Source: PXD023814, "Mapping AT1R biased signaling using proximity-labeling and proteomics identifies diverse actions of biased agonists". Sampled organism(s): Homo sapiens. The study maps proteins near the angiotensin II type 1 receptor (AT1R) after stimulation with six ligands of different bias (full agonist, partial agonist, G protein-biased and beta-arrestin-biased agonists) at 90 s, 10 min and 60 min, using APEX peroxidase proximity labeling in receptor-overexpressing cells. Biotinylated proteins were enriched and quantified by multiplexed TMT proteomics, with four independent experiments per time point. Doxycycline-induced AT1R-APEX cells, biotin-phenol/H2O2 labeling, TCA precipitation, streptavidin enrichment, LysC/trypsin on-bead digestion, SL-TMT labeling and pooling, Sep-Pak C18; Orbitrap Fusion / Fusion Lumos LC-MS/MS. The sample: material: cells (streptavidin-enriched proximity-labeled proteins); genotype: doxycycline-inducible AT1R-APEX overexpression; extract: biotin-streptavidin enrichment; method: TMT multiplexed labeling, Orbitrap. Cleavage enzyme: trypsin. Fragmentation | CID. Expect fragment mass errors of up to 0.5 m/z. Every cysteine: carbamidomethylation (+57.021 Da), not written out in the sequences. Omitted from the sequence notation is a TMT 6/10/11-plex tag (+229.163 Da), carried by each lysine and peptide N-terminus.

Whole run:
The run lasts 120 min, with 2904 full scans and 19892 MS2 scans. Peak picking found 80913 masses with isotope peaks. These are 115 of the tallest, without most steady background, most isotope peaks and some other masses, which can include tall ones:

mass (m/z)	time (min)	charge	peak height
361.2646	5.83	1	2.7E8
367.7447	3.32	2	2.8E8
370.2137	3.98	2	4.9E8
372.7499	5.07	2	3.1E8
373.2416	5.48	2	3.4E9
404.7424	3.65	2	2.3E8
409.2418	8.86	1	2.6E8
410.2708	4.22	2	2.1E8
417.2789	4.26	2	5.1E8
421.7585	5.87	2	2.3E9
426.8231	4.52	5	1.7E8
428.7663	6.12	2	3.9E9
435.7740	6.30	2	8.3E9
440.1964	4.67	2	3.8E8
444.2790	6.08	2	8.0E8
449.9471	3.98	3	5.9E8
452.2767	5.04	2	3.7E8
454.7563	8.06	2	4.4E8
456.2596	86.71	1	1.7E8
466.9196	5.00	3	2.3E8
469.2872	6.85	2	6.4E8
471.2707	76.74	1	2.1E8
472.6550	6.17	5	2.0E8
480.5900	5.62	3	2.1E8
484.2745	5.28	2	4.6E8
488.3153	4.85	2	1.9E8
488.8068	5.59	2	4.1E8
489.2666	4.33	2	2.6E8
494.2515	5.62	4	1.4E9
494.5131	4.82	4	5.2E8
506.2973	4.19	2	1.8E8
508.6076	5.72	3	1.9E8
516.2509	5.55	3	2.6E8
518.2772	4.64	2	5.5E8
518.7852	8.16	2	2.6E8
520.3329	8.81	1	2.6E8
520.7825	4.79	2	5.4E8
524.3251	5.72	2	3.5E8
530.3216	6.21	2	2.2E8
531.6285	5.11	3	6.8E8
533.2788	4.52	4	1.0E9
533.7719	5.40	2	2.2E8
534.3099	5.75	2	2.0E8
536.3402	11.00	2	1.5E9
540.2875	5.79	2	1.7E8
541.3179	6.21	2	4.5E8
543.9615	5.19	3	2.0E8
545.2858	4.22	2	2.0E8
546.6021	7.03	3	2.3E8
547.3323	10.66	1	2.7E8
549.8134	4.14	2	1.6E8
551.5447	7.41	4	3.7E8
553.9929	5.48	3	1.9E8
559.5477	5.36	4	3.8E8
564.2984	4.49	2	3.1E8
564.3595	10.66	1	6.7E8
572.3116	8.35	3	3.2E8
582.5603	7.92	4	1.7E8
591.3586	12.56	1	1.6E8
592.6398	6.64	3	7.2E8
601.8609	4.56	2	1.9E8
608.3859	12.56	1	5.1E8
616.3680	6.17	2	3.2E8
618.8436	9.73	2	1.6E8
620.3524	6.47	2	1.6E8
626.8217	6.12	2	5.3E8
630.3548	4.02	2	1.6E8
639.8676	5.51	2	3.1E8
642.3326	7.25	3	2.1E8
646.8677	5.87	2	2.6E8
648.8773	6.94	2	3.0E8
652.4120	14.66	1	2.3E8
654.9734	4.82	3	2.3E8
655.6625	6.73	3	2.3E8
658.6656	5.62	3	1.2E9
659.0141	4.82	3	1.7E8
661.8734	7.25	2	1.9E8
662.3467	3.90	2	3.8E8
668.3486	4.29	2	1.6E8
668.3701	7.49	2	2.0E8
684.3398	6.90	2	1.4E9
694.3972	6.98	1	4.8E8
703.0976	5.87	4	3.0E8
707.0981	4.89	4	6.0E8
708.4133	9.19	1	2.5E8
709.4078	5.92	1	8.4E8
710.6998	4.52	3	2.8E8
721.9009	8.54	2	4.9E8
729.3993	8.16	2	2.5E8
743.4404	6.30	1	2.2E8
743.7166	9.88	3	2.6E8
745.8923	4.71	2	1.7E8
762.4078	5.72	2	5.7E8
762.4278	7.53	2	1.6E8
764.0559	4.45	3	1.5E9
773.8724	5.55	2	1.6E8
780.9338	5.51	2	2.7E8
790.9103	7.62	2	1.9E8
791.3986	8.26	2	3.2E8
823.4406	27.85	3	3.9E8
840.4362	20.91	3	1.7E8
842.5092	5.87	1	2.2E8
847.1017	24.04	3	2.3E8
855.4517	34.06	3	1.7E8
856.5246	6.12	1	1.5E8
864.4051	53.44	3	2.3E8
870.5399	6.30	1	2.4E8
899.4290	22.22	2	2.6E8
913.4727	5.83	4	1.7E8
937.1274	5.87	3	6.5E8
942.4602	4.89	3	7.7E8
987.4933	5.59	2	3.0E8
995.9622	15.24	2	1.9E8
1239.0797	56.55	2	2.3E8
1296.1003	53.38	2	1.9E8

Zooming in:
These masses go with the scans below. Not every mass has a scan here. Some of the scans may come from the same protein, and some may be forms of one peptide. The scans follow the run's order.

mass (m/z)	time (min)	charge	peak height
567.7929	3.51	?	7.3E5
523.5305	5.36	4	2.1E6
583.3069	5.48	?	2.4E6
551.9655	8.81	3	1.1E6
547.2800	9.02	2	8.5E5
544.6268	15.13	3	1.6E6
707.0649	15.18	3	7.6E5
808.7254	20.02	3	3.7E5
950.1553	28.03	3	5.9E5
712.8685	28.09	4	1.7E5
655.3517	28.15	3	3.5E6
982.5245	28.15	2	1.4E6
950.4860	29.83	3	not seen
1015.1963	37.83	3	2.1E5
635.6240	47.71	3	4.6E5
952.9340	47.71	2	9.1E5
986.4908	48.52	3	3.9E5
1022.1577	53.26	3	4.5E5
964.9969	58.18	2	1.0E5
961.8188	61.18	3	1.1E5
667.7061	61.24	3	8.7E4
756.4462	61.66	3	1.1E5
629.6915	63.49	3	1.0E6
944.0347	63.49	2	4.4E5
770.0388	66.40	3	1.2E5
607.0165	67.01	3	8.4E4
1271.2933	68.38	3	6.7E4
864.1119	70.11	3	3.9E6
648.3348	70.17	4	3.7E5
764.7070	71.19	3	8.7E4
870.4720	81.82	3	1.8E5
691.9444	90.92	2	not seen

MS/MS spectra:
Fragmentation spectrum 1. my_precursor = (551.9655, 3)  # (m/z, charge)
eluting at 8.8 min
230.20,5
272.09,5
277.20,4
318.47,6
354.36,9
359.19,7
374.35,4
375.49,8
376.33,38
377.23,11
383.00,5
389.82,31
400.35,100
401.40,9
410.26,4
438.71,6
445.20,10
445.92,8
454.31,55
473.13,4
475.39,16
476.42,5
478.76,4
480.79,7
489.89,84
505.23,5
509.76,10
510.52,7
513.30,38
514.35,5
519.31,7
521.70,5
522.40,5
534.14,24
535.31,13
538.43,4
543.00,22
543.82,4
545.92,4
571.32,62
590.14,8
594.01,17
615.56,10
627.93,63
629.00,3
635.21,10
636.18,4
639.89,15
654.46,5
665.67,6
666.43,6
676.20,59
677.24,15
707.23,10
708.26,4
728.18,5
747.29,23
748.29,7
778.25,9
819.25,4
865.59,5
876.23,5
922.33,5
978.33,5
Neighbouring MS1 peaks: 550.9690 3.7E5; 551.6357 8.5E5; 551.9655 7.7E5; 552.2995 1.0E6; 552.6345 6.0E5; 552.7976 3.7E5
Peak identities:
b5++ 354.36
b1 359.19
y6++ 374.35
b6++ 389.82
y3 400.35
y3 isotope 401.40
y7++ 438.71
b7-H2O++ 445.20
b7++ 454.31
b8++ 489.89
y4 513.30
y4 isotope 514.35
b9++ 571.32
b10++ 627.93
y5 676.20
y5 isotope 677.24
b5 707.23
b5 isotope 708.26
y6 747.29
y6 isotope 748.29
b6 778.25
y7 876.23
b8 978.33
Assignment: EPPPGAEAYIPQR (almost certain, 99%)
From: Phospholipid-transporting ATPase IH (ATP11A, P98196)

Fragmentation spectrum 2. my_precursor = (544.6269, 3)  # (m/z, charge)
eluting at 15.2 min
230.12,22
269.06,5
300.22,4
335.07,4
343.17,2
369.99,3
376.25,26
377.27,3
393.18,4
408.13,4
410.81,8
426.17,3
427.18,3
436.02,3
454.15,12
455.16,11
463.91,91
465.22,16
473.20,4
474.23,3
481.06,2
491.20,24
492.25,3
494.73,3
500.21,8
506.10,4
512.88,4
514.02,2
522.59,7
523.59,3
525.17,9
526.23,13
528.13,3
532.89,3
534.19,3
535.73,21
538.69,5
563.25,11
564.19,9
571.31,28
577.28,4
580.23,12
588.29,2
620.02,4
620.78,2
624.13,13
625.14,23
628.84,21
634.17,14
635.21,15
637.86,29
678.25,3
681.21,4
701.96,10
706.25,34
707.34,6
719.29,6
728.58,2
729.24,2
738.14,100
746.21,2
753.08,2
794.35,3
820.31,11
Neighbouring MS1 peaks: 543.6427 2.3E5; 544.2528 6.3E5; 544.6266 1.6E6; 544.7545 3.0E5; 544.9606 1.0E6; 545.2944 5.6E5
Peak identities:
y1 376.25
y1 isotope 377.27
b1 393.18
y7++ 463.91
b7-H2O++ 465.22
y2-H2O 473.20
y2 491.20
y2 isotope 492.25
b2 506.10
b9++ 571.31
b3 577.28
b10++ 628.84
b4 706.25
b4 isotope 707.34
Assignment: YLAEVAAGDDK + a sodium ion in place of a proton (+21.982 Da) (site open) (highly likely, 90%)
From: 14-3-3 protein zeta/delta (YWHAZ, P63104)

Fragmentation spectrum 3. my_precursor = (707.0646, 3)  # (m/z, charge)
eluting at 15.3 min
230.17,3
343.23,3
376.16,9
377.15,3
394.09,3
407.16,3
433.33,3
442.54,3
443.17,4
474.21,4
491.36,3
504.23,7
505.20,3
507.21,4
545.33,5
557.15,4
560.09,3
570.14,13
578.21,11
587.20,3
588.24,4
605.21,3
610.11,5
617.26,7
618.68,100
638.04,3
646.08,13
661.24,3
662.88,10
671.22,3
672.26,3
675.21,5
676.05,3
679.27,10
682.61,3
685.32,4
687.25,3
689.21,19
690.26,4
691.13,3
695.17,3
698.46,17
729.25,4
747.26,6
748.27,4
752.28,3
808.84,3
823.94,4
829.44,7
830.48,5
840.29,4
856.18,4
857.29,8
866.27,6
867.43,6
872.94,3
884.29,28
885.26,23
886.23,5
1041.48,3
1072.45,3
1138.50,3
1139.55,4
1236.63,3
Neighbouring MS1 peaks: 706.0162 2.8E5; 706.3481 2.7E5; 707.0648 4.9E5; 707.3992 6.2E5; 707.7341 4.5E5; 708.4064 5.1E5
Peak identities:
y1 376.16
y1 isotope 377.15
b2 474.21
y2 504.23
y8++ 570.14
b9++ 588.24
y3 617.26
y9++ 618.68
b4 or b10++ 646.08
y4-H2O 698.46
b5-H2O 729.25
b5 747.26
y5 829.44
b6-H2O 866.27
b6 884.29
y7 1041.48
y8 1138.50
Assignment: EDATTHPPPDLVLQK (almost certain, 99%)
From: Protein unc-13 homolog B (UNC13B, O14795)

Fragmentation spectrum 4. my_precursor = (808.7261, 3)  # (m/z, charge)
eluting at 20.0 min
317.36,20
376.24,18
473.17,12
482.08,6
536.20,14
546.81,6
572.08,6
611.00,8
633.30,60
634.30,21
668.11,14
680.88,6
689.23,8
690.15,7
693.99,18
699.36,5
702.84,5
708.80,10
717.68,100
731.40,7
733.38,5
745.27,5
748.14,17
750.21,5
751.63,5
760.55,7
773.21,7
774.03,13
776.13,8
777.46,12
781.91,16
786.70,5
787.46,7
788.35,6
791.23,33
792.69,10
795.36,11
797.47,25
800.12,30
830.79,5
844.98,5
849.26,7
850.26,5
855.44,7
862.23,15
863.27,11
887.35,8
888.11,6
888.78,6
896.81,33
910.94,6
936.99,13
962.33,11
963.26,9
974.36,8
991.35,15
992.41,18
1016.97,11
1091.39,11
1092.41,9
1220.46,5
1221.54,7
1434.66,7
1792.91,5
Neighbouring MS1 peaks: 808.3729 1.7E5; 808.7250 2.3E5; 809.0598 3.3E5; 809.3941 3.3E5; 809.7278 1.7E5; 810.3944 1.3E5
Peak identities:
y3++ 317.36
y1 376.24
y2 536.20
b8++ 611.00
y3 633.30
y3 isotope 634.30
b9++ 668.11
b4 689.23
b10++ 717.68
y4 748.14
b11++ 781.91
b5 849.26
y5 862.23
b13-H2O++ 887.35
b13++ 896.81
b6 962.33
y6-NH3 974.36
y6 991.35
b7 1091.39
b7 isotope 1092.41
b8 1220.46
Assignment: VSCLCLEENVENDPCK (almost certain, 99%)
From: Triple functional domain protein (TRIO, O75962)

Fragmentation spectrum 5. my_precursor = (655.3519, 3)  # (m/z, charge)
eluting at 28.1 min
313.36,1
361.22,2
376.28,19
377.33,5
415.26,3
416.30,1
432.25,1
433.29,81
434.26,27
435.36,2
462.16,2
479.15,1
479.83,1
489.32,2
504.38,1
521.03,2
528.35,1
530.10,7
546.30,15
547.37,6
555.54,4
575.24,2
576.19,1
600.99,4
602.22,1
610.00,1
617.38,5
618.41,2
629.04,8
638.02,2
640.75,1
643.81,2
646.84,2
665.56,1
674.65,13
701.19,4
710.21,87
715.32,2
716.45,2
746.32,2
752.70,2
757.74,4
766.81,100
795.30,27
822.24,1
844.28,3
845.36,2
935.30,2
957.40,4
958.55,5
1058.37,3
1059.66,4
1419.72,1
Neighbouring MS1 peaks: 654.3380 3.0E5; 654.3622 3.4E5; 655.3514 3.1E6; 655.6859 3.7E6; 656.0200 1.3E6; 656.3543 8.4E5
Peak identities:
y1 376.28
y1 isotope 377.33
y2-H2O 415.26
y2 433.29
y2 isotope 434.26
y3 546.30
y3 isotope 547.37
b9-H2O++ 600.99
y4 617.38
y4 isotope 618.41
b10++ 674.65
b11++ 710.21
b5 715.32
b12++ 766.81
b13++ 795.30
b6 844.28
b6 isotope 845.36
b7 957.40
b8 1058.37
Assignment: EGDALELTCEAIGK (almost certain, 99%)
From: Cell adhesion molecule 1 (CADM1, Q9BY67)

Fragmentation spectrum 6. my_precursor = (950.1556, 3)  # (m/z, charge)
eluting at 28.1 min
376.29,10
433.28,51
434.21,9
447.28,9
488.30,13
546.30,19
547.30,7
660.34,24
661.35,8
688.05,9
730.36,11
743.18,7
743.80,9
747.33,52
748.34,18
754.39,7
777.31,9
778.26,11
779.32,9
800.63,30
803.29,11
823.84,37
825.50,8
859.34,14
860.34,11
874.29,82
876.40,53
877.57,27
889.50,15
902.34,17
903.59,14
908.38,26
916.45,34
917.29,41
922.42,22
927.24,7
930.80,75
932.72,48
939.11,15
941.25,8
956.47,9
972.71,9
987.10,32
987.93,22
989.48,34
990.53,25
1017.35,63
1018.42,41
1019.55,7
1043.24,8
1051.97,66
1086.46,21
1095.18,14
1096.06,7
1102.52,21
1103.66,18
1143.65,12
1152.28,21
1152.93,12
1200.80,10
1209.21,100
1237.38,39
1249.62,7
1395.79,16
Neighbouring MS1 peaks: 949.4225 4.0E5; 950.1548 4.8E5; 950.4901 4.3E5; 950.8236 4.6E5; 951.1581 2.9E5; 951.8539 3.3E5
Peak identities:
y1 376.29
y2 433.28
y2 isotope 434.21
y3 546.30
y3 isotope 547.30
y4 660.34
y4 isotope 661.35
y5-NH3 730.36
b11++ 743.80
y5 747.33
y5 isotope 748.34
b12++ 800.63
b5 803.29
b13++ 874.29
y6 876.40
y6 isotope 877.57
b6 902.34
y14++ 916.45
b14++ 930.80
b15++ 987.10
y7 989.48
y7 isotope 990.53
b7 1017.35
b7 isotope 1018.42
b16++ 1051.97
b17++ 1095.18
y8 1102.52
b18++ 1152.28
b20++ 1237.38
y9 1249.62
Assignment: SHYADVDPENQNFLLESNLGK (almost certain, 99%)
From: Sodium-coupled neutral amino acid symporter 2 (SLC38A2, Q96QD8)

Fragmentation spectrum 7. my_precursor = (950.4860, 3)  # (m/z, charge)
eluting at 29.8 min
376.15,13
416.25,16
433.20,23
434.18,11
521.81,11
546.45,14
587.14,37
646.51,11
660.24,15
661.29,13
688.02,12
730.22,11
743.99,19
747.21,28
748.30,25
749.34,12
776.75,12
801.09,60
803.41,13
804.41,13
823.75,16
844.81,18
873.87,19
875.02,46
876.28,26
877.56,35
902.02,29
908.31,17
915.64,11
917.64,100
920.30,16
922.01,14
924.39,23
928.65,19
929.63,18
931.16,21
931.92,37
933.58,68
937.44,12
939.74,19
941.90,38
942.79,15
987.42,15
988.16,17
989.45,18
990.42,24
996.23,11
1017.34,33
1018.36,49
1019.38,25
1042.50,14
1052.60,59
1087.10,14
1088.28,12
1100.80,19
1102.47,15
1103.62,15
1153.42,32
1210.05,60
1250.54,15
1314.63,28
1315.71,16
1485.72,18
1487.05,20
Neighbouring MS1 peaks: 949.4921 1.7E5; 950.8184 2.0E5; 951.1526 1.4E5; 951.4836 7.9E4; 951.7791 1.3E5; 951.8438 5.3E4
Peak identities:
y1 376.15
y2 433.20
a4 660.24
y4 661.29
y5 748.30
y5 isotope 749.34
b5 803.41
b13++ 873.87
y6 877.56
b15++ 987.42
y7 990.42
b7 1017.34
b16-H2O++ 1042.50
y9 1250.54
Assignment: SHYADVDPENQNFLLESN(deam)LGK (less likely, 30%) or SHYADVDPEN(deam)QNFLLESNLGK (less likely, 30%) or SHYADVDPENQ(deam)NFLLESNLGK (less likely, 10%) or SHYADVDPENQN(deam)FLLESNLGK (less likely, 10%)
Too few site-determining ions to place the modification firmly.
From: Sodium-coupled neutral amino acid symporter 2 (SLC38A2, Q96QD8)

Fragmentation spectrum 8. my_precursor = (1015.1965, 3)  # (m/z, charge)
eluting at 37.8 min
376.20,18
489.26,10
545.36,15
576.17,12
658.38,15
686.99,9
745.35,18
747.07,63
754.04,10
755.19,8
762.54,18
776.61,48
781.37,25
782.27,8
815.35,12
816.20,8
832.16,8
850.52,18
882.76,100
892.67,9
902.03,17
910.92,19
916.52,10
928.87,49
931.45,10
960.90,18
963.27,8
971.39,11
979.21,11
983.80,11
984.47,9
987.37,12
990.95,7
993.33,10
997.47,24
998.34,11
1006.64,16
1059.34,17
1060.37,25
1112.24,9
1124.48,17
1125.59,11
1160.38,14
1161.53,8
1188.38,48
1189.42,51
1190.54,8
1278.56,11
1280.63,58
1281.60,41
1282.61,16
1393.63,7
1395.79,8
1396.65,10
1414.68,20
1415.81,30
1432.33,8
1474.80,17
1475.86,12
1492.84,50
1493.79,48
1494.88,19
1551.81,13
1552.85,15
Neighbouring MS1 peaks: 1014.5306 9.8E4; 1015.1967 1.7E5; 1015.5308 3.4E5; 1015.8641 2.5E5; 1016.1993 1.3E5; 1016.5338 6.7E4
Peak identities:
y1 376.20
y2 489.26
b3 545.36
b4 658.38
b5 745.35
y11++ 747.07
b11++ 776.61
y4 781.37
y4 isotope 782.27
y12++ 815.35
b13++ 882.76
b14-H2O++ 902.03
b14++ 910.92
y14++ 928.87
b6 931.45
b15++ 960.90
y15++ or y6-H2O 993.33
y7 1124.48
y7 isotope 1125.59
b8 1188.38
b20++ 1278.56
y9 1280.63
y9 isotope 1281.60
y10 1395.79
b10-H2O 1396.65
b10 1414.68
y11 1492.84
y11 isotope 1493.79
b11 1551.81
b11 isotope 1552.85
Assignment: SVELSWQEPEHPN(deam)GVITEYEIK (almost certain, 98%)
From: Ephrin type-A receptor 7 (EPHA7, Q15375)

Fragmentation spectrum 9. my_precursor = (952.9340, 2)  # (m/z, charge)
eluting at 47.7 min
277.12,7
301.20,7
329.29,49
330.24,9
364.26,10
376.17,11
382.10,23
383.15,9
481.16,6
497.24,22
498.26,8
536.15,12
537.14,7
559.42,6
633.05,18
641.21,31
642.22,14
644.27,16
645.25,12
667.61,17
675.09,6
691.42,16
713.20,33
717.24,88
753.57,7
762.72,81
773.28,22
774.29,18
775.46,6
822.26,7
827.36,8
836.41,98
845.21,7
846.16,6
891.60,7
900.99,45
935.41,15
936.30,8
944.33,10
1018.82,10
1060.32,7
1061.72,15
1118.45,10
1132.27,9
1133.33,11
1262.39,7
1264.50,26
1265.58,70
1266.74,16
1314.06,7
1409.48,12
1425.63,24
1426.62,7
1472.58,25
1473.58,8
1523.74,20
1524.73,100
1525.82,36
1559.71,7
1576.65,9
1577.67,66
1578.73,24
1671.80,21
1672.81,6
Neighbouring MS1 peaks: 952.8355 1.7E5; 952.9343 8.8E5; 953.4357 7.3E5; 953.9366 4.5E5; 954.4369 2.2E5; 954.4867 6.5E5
Peak identities:
a1 301.20
b1 329.29
y3 382.10
y4 481.16
b3 497.24
b3 isotope 498.26
y5 641.21
y5 isotope 642.22
b4 644.27
b5 773.28
y7-H2O 827.36
y7 845.21
b8 1060.32
y10 1132.27
b10 1264.50
b12 1523.74
y14 1576.65
Assignment: VPAFEGDDGFCVFES (almost certain, 99%)
From: Elongation factor 1-gamma (EEF1G, P26641)

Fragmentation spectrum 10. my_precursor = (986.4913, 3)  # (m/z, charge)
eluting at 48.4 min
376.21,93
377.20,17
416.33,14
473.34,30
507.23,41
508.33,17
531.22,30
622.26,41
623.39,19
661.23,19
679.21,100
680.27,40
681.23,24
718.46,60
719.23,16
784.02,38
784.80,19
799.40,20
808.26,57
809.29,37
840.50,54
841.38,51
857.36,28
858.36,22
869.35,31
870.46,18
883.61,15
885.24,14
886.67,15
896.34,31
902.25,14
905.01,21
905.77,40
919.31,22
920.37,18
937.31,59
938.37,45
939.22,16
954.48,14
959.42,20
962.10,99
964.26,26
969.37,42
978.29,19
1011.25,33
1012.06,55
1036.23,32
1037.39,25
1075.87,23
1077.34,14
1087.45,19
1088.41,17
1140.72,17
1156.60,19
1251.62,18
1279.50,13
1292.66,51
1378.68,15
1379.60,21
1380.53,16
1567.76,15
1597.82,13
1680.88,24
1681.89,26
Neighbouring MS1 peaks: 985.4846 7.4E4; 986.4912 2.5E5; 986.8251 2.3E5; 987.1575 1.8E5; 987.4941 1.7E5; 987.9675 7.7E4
Peak identities:
y1 376.21
y1 isotope 377.20
b2 416.33
y2 507.23
y2 isotope 508.33
b3 531.22
y3 622.26
y3 isotope 623.39
y4-H2O 661.23
y4 679.21
y4 isotope 680.27
b11++ 718.46
b12++ 784.02
y5 808.26
y5 isotope 809.29
b13++ 840.50
b6 857.36
b14++ 905.01
y6-H2O 919.31
y6 937.31
y6 isotope 938.37
b16++ 1011.25
b17++ 1075.87
b8 1087.45
y18-H2O++ 1156.60
b10 1378.68
Assignment: SVDPTQTEYQGMIEIVEEGDMK (almost certain, 99%)
From: Cold shock domain-containing protein E1 (CSDE1, O75534)

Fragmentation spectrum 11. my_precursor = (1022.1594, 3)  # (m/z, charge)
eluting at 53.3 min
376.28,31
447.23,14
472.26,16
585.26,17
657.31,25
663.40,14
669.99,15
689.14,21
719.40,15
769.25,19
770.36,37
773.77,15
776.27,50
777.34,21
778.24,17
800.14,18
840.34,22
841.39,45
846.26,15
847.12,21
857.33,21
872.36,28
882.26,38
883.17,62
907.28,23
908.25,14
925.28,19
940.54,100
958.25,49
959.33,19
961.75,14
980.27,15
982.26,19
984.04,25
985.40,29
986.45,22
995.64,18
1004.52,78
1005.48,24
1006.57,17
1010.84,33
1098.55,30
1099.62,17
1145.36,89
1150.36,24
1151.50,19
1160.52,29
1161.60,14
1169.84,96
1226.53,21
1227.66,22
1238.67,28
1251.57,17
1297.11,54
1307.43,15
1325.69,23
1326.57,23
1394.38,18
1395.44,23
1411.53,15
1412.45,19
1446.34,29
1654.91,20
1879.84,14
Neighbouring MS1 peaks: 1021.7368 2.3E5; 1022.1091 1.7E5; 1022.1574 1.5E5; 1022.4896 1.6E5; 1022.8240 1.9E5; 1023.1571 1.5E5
Peak identities:
b2 472.26
b10++ 663.40
y6 689.14
y7 776.27
y7 isotope 777.34
b6 872.36
y8 907.28
y8 isotope 908.25
b15++ 958.25
y17++ 984.04
b7 985.40
b7 isotope 986.45
b8 1098.55
b8 isotope 1099.62
b18++ 1145.36
y10 1150.36
y10 isotope 1151.50
b9 1226.53
y23++ 1297.11
b10 1325.69
b10 isotope 1326.57
y12 1411.53
Assignment: IEPGDMLLQVNDVNFENMSNDDAVR (almost certain, 99%)
From: Putative segment polarity protein dishevelled homolog DVL1P1 (DVL1P1, P54792) (or a close relative)

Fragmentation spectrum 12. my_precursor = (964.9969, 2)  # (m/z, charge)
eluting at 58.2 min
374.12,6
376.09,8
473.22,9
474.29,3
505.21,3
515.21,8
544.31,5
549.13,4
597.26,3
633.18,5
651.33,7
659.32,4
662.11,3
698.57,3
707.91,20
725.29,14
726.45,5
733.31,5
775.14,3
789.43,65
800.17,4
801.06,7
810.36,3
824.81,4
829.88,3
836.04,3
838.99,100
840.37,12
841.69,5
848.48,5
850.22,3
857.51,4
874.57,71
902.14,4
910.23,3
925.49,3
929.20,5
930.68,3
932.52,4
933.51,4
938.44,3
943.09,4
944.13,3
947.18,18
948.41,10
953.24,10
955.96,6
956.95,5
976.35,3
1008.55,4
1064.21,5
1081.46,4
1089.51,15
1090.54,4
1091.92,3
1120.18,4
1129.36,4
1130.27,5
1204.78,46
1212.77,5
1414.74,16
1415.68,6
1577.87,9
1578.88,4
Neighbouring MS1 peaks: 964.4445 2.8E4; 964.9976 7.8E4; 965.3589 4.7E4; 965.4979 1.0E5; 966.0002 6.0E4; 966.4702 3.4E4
Peak identities:
a2 374.12
y4 515.21
b3 549.13
y6 725.29
y6 isotope 726.45
b5 733.31
y7 840.37
b6 848.48
y8 953.24
precursor-H2O++ 955.96
b7 976.35
y9 1081.46
b8 1089.51
b8 isotope 1090.54
b9 1204.78
b11 1414.74
b11 isotope 1415.68
b12 1577.87
b12 isotope 1578.88
Assignment: DGFLADQLDPIYVAY (almost certain, 99%)
From: Disco-interacting protein 2 homolog A (DIP2A, Q14689) (or a close relative)

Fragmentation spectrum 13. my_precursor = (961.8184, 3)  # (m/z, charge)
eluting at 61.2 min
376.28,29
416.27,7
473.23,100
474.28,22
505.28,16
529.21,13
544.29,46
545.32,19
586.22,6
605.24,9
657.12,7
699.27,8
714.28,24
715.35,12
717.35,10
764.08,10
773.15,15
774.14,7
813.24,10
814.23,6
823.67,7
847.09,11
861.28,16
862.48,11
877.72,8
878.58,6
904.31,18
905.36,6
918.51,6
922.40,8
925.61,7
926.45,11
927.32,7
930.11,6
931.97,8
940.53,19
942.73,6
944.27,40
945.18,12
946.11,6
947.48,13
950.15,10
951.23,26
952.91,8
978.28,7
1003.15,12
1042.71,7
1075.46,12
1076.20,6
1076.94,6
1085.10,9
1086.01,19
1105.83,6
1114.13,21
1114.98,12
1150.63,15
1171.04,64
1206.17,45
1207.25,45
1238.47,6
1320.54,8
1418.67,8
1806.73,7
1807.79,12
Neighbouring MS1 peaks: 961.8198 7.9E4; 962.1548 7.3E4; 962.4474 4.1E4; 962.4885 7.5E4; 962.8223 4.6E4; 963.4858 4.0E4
Peak identities:
y1 376.28
b2 416.27
y2 473.23
y2 isotope 474.28
b3 529.21
y3 544.29
y3 isotope 545.32
b4 586.22
y4 657.12
y5 714.28
y5 isotope 715.35
b13++ 847.09
y6 861.28
b14++ 904.31
b15++ 947.48
b18++ 1114.13
b19++ 1171.04
b20++ 1206.17
b10 1320.54
b14 1806.73
Assignment: SVLGPEDFMDEEDLSEFGIAPK (almost certain, 99%)
From: G patch domain-containing protein 1 (GPATCH1, Q9BRR8)

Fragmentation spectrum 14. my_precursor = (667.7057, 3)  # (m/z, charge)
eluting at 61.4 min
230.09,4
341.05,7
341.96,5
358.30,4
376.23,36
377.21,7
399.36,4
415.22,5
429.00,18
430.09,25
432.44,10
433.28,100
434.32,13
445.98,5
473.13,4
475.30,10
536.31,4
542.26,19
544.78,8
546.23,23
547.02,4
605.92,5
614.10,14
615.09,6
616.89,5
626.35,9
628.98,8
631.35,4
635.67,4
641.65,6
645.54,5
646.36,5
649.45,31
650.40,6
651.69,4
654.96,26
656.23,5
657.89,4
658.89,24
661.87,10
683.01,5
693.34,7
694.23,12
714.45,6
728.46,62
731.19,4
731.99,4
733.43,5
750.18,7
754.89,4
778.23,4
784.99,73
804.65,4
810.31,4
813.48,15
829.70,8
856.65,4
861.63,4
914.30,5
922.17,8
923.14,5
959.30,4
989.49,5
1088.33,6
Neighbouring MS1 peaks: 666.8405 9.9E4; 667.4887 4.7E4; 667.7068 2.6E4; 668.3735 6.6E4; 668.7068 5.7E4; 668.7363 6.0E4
Peak identities:
y1 376.23
y1 isotope 377.21
y2 433.28
y2 isotope 434.32
b7++ 544.78
y3 546.23
b8++ 626.35
b9++ 654.96
precursor-H2O+++ 661.87
y4 693.34
b10++ 728.46
b4 731.19
b11++ 784.99
b5-H2O 810.31
b12++ 813.48
y12++ 829.70
Assignment: NCLNPLFYGFLGK (almost certain, 99%)
From: Type-1 angiotensin II receptor (AGTR1, P30556)

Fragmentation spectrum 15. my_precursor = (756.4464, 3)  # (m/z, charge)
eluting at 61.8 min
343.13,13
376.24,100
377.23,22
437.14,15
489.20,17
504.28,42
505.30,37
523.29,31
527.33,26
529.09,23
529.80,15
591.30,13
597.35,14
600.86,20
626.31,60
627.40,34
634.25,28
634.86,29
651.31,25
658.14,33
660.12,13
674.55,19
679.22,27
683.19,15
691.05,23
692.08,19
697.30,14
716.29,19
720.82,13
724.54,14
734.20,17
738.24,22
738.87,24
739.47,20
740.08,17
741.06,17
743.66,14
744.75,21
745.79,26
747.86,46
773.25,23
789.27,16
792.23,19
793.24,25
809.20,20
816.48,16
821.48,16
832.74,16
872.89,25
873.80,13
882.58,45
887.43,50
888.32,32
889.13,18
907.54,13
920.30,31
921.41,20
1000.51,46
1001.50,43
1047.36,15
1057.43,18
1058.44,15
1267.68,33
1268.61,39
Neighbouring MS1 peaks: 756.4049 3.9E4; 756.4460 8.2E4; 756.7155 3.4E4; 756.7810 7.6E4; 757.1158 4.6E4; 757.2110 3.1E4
Peak identities:
b1 343.13
y3 437.14
b3 527.33
y8++ 529.09
b4 626.31
y10++ 634.25
b10++ 674.55
y5 679.22
y11++ 691.05
b11++ 738.24
y12++ 747.86
y6 792.23
y13++ 821.48
b6 887.43
b6 isotope 888.32
y7 920.30
y7 isotope 921.41
b7 1000.51
y8 1057.43
y10 1267.68
Assignment: LALVFNIPLHQINQVYR (almost certain, 99%)
From: Upstream-binding protein 1 (UBP1, Q9NZI7)

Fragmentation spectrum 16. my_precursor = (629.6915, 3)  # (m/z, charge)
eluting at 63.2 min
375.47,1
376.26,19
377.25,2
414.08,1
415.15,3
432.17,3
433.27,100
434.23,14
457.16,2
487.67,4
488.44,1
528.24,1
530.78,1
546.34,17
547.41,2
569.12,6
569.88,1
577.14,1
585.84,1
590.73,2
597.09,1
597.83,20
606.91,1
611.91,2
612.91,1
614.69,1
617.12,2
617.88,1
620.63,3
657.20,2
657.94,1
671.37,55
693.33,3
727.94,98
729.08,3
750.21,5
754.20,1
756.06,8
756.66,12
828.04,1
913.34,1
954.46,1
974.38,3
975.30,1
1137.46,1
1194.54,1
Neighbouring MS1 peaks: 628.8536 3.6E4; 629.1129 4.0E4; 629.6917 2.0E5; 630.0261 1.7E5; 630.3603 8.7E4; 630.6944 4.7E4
Compared with scan 14, the neutral mass is about 114.04 Da lighter. Recurring here: that scan's y1, y2, y3 and y4. Shifted by that mass, divided by the ion's charge: scan 14's b7++ to 487.67 (b6++ here), b8++ to 569.12 (b7++ here), b9++ to 597.83 (b8++ here), b10++ to 671.37 (b9++ here), b11++ to 727.94 (b10++ here).
Peak identities:
y1 376.26
y1 isotope 377.25
y2-H2O 415.15
y2 433.27
y2 isotope 434.23
y6++ 457.16
b6++ 487.67
y3 546.34
y3 isotope 547.41
b7++ 569.12
b8++ 597.83
b9++ 671.37
y4 693.33
b10++ 727.94
y5 750.21
b11++ 756.66
b6 974.38
b6 isotope 975.30
Assignment: CLNPLFYGFLGK (almost certain, 99%)
From: Type-1 angiotensin II receptor (AGTR1, P30556)

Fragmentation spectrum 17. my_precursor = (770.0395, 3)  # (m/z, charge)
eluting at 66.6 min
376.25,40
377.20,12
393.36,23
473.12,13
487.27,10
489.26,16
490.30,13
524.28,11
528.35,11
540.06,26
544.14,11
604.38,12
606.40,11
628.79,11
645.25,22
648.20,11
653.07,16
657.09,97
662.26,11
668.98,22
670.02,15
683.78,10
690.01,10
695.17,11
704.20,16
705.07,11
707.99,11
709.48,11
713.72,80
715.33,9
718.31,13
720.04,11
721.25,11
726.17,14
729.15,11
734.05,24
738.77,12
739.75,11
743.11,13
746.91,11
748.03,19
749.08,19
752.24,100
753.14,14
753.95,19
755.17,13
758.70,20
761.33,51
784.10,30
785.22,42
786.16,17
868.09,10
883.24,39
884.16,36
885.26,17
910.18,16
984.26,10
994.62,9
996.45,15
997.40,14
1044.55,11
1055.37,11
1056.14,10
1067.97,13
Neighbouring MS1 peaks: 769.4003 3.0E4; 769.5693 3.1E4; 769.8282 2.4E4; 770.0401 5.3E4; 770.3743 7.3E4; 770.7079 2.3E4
Peak identities:
y4 540.06
b9++ 657.09
y5 668.98
b10++ or y12++ 713.72
y6 784.10
y7 or b5 883.24
b6 984.26
y8 996.45
b7 1055.37
Assignment: VYFDETAQEIVDEFAM(ox)R (almost certain, 99%)
From: Protein unc-13 homolog B (UNC13B, O14795)

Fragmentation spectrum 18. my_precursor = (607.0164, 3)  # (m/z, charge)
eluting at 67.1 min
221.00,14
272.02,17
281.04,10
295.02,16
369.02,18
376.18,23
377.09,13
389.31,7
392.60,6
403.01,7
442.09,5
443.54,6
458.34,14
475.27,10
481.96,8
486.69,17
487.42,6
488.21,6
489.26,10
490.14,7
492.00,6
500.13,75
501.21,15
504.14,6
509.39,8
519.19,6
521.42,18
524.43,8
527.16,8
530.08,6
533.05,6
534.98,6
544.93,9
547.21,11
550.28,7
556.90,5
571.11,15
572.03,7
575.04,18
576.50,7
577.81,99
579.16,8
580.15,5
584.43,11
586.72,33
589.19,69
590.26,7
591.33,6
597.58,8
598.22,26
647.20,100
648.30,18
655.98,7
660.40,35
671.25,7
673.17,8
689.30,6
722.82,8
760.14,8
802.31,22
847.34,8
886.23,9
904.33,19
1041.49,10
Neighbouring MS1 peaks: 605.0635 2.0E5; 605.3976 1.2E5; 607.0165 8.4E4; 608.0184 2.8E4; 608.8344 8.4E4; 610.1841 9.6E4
Peak identities:
y2 272.02
y3 403.01
b7++ 458.34
b8++ 486.69
y4 500.13
y9++ 509.39
b9-H2O++ 521.42
b10-H2O++ 577.81
b10++ 586.72
y5 647.20
y5 isotope 648.30
b11++ 660.40
b5-H2O 671.25
b5 689.30
y14++ or y6 760.14
b6 802.31
y7 847.34
y8 904.33
b9-H2O 1041.49
Assignment: ALSTSLLGSIFPMPR (almost certain, 99%)
From: Cationic amino acid transporter 2 (SLC7A2, P52569)

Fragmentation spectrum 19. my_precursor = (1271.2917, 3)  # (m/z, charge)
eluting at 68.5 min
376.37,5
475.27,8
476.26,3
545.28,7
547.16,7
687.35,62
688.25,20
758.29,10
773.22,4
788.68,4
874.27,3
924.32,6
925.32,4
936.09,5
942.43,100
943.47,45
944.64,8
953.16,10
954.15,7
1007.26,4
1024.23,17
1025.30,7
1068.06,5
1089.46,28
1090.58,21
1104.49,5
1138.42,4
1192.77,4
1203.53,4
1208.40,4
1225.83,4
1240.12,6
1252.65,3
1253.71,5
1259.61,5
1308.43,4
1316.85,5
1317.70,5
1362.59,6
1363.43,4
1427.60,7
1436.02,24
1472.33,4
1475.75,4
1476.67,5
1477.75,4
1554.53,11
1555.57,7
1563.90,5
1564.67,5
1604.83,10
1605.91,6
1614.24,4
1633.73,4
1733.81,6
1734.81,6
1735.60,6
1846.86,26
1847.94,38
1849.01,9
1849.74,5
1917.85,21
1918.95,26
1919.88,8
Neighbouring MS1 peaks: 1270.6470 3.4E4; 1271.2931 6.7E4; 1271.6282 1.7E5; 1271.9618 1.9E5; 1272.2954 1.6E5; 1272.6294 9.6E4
Peak identities:
y2 475.27
y2 isotope 476.26
y8++ 545.28
b3 547.16
y4 687.35
y4 isotope 688.25
y5 758.29
b5 773.22
b6 874.27
y7 942.43
y7 isotope 943.47
y8 1089.46
y8 isotope 1090.58
b23++ 1436.02
b11 1475.75
b11 isotope 1476.67
b26-H2O++ or b26-NH3++ 1554.53
y12 1564.67
b12 1604.83
b12 isotope 1605.91
b13 1733.81
b13 isotope 1734.81
b14 1846.86
b15 1917.85
b15 isotope 1918.95
Assignment: IGFPETTEEELEEIASENSDCIFPSAPDVK (almost certain, 99%)
From: Serine-threonine kinase receptor-associated protein (STRAP, Q9Y3F4)

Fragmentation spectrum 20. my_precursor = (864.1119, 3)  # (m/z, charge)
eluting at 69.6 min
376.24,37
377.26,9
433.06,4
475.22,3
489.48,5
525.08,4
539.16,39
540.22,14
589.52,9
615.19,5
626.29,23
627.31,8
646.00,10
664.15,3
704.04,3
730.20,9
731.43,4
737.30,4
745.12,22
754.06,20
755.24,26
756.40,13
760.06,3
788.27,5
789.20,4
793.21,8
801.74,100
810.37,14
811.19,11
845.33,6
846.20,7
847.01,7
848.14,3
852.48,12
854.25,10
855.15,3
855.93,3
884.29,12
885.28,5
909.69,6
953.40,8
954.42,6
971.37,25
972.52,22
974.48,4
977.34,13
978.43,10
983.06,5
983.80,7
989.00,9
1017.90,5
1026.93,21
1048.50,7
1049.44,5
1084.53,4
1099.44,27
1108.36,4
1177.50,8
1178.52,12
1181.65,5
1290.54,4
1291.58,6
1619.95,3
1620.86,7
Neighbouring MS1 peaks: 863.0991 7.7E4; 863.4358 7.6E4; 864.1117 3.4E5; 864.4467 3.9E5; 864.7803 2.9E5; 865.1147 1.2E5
Peak identities:
y1 376.24
y1 isotope 377.26
y2 539.16
y2 isotope 540.22
b9++ 589.52
y3 626.29
y3 isotope 627.31
b10++ 646.00
b4 664.15
y4-H2O 737.30
b12++ 754.06
y4 755.24
y4 isotope 756.40
b5 793.21
b13-H2O++ 801.74
b13++ 810.37
b6-H2O 846.20
b14++ 854.25
y5 884.29
y5 isotope 885.28
y6-H2O 953.40
y6-H2O isotope 954.42
y6 971.37
b7 977.34
b7 isotope 978.43
b16++ 983.06
b17++ 1026.93
b8 1048.50
b8 isotope 1049.44
y7 1084.53
b18-H2O++ or b18-NH3++ 1099.44
b9 1177.50
b10 1290.54
Assignment: TAFDEAIAELDTLSEESYK (almost certain, 99%)
From: 14-3-3 protein zeta/delta (YWHAZ, P63104)

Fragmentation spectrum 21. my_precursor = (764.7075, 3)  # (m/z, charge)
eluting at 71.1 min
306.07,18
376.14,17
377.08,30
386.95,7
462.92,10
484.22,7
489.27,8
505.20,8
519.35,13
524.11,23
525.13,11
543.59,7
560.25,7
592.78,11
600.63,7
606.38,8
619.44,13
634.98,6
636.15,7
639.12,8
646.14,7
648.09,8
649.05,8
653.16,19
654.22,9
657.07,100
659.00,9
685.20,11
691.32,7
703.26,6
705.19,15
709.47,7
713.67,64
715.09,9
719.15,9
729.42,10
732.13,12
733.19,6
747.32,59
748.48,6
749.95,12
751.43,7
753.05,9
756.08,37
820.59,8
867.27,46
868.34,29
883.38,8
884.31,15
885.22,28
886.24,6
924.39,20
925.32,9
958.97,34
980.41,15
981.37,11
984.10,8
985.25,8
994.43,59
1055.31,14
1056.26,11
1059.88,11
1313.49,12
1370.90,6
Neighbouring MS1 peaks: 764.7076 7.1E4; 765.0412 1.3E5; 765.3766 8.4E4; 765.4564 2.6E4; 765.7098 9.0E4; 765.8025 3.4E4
Against scan 17, the neutral mass is about 16.00 Da lighter. Shared peaks include scan 17's b7 and b9++. Shifted by that mass: that scan's y4 to 524.11, y5 to 653.16, y8 to 980.41.
Peak identities:
y2 306.07
y3 377.08
y4 524.11
y4 isotope 525.13
b8++ 592.78
y10++ 619.44
y5-NH3 636.15
b3 639.12
y5 653.16
y5 isotope 654.22
b9++ 657.07
y12++ 705.19
b10++ 713.67
b12++ 820.59
y7 867.27
y7 isotope 868.34
b5 883.38
b13++ 885.22
y8 980.41
y8 isotope 981.37
b15++ 994.43
b7 1055.31
b7 isotope 1056.26
b16++ 1059.88
Assignment: VYFDETAQEIVDEFAMR (almost certain, 99%)
From: Protein unc-13 homolog B (UNC13B, O14795)

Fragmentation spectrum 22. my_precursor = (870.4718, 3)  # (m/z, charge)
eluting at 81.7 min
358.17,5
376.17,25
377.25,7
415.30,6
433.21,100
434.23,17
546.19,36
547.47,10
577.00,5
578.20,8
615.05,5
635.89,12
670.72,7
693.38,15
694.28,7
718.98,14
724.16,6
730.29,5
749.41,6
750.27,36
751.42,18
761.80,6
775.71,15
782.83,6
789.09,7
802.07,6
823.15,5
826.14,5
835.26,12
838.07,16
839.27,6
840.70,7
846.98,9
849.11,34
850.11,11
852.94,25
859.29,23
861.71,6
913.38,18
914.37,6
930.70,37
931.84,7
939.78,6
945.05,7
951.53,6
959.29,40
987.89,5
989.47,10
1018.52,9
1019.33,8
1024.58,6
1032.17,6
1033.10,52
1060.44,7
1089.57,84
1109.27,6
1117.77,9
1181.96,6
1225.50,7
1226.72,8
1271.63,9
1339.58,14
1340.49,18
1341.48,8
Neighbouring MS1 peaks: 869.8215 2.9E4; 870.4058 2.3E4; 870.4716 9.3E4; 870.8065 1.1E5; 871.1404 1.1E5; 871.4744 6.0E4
Against scan 14, this peptide measures about 608.30 Da heavier. Recurring here: scan 14's y1, y2, y3 and y4. Shifted by that mass, divided by the ion's charge: scan 14's b4 to 1339.58 (b9 here), b7++ to 849.11 (b12++ here), b8++ to 930.70 (b13++ here), b9++ to 959.29 (b14++ here), b12++ to 1117.77 (b17++ here).
Peak identities:
y1-H2O 358.17
y1 376.17
y1 isotope 377.25
y2 433.21
y2 isotope 434.23
y3 546.19
y9++ 635.89
y4 693.38
y4 isotope 694.28
b10++ 718.98
b4 724.16
y11++ 749.41
y5 750.27
y5 isotope 751.42
b11++ 775.71
b12++ 849.11
y6 913.38
y6 isotope 914.37
b13++ 930.70
b14++ 959.29
y7 1060.44
b17++ 1117.77
b8 1225.50
b9 1339.58
Assignment: IAYFNNCLNPLFYGFLGK (almost certain, 99%)
From: Type-1 angiotensin II receptor (AGTR1, P30556)

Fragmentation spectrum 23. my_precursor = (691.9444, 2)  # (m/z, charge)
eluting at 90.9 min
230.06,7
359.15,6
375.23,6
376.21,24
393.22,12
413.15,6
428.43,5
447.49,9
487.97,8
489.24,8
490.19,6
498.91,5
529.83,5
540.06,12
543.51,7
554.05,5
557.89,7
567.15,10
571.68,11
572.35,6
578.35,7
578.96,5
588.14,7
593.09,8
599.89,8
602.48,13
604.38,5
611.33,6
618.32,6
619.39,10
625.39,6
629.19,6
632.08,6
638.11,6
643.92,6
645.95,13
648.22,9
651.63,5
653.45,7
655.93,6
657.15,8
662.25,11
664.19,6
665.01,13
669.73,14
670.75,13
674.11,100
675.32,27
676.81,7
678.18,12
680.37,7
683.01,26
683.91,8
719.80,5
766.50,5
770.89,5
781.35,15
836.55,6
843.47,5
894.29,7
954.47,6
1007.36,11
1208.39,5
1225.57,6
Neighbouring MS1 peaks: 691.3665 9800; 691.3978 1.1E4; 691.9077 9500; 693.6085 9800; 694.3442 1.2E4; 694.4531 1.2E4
Peak identities:
y1-NH3 359.15
y1 376.21
b1 393.22
y2 489.24
b2 540.06
y3 602.48
a3 625.39
b3 653.45
precursor-H2O++ 683.01
b4 781.35
y5 843.47
b5 894.29
b6 1007.36
Assignment: YFLQLLK (almost certain, 99%)
From: Type-1 angiotensin II receptor (AGTR1, P30556)

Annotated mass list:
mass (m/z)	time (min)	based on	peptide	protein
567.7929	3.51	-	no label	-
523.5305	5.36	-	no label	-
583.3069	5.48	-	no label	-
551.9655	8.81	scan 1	EPPPGAEAYIPQR	ATP11A
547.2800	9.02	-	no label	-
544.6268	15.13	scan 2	YLAEVAAGDDK, carrying a sodium ion in place of a proton (+21.982 Da) at an undetermined site	YWHAZ
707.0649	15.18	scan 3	EDATTHPPPDLVLQK	UNC13B
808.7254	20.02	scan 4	VSCLCLEENVENDPCK	TRIO
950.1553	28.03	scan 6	SHYADVDPENQNFLLESNLGK	SLC38A2
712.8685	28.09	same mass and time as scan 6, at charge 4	SHYADVDPENQNFLLESNLGK	SLC38A2
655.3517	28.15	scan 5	EGDALELTCEAIGK	CADM1
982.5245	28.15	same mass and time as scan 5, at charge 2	EGDALELTCEAIGK	CADM1
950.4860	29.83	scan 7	SHYADVDPENQNFLLESN(deam)LGK (site uncertain)	SLC38A2
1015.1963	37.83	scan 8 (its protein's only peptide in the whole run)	SVELSWQEPEHPN(deam)GVITEYEIK	EPHA7 (rests on one peptide)
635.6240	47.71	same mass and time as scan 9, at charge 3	VPAFEGDDGFCVFES	EEF1G
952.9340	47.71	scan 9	VPAFEGDDGFCVFES	EEF1G
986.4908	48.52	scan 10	SVDPTQTEYQGMIEIVEEGDMK	CSDE1
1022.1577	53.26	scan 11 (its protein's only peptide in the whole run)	IEPGDMLLQVNDVNFENMSNDDAVR	DVL1P1 (or a close relative) (rests on one peptide)
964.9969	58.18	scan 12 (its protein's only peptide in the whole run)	DGFLADQLDPIYVAY	DIP2A (or a close relative) (rests on one peptide)
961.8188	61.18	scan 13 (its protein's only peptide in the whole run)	SVLGPEDFMDEEDLSEFGIAPK	GPATCH1 (rests on one peptide)
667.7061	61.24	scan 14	NCLNPLFYGFLGK	AGTR1
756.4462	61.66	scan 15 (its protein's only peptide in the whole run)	LALVFNIPLHQINQVYR	UBP1 (rests on one peptide)
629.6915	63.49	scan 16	CLNPLFYGFLGK	AGTR1
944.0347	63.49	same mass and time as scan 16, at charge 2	CLNPLFYGFLGK	AGTR1
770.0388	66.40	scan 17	VYFDETAQEIVDEFAM(ox)R	UNC13B
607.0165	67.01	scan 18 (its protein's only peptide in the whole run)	ALSTSLLGSIFPMPR	SLC7A2 (rests on one peptide)
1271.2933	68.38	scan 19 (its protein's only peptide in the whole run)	IGFPETTEEELEEIASENSDCIFPSAPDVK	STRAP (rests on one peptide)
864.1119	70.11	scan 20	TAFDEAIAELDTLSEESYK	YWHAZ
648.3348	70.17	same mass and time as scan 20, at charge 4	TAFDEAIAELDTLSEESYK	YWHAZ
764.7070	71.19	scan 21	VYFDETAQEIVDEFAMR	UNC13B
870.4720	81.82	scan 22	IAYFNNCLNPLFYGFLGK	AGTR1
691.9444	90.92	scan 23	YFLQLLK	AGTR1

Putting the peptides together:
- Scans 2 and 20: 2 peptides of 14-3-3 protein zeta/delta (YWHAZ, P63104). These scans cover residues 128-138 and 194-212 of its 245 residues.
- Scans 3, 17 and 21: 2 peptides of Protein unc-13 homolog B (UNC13B, O14795). These scans cover residues 336-350 and 776-792 of its 1591 residues.
- Scans 14, 16, 22 and 23: 4 peptides of Type-1 angiotensin II receptor (AGTR1, P30556). These scans cover residues 290-307 and 312-318 of its 359 residues.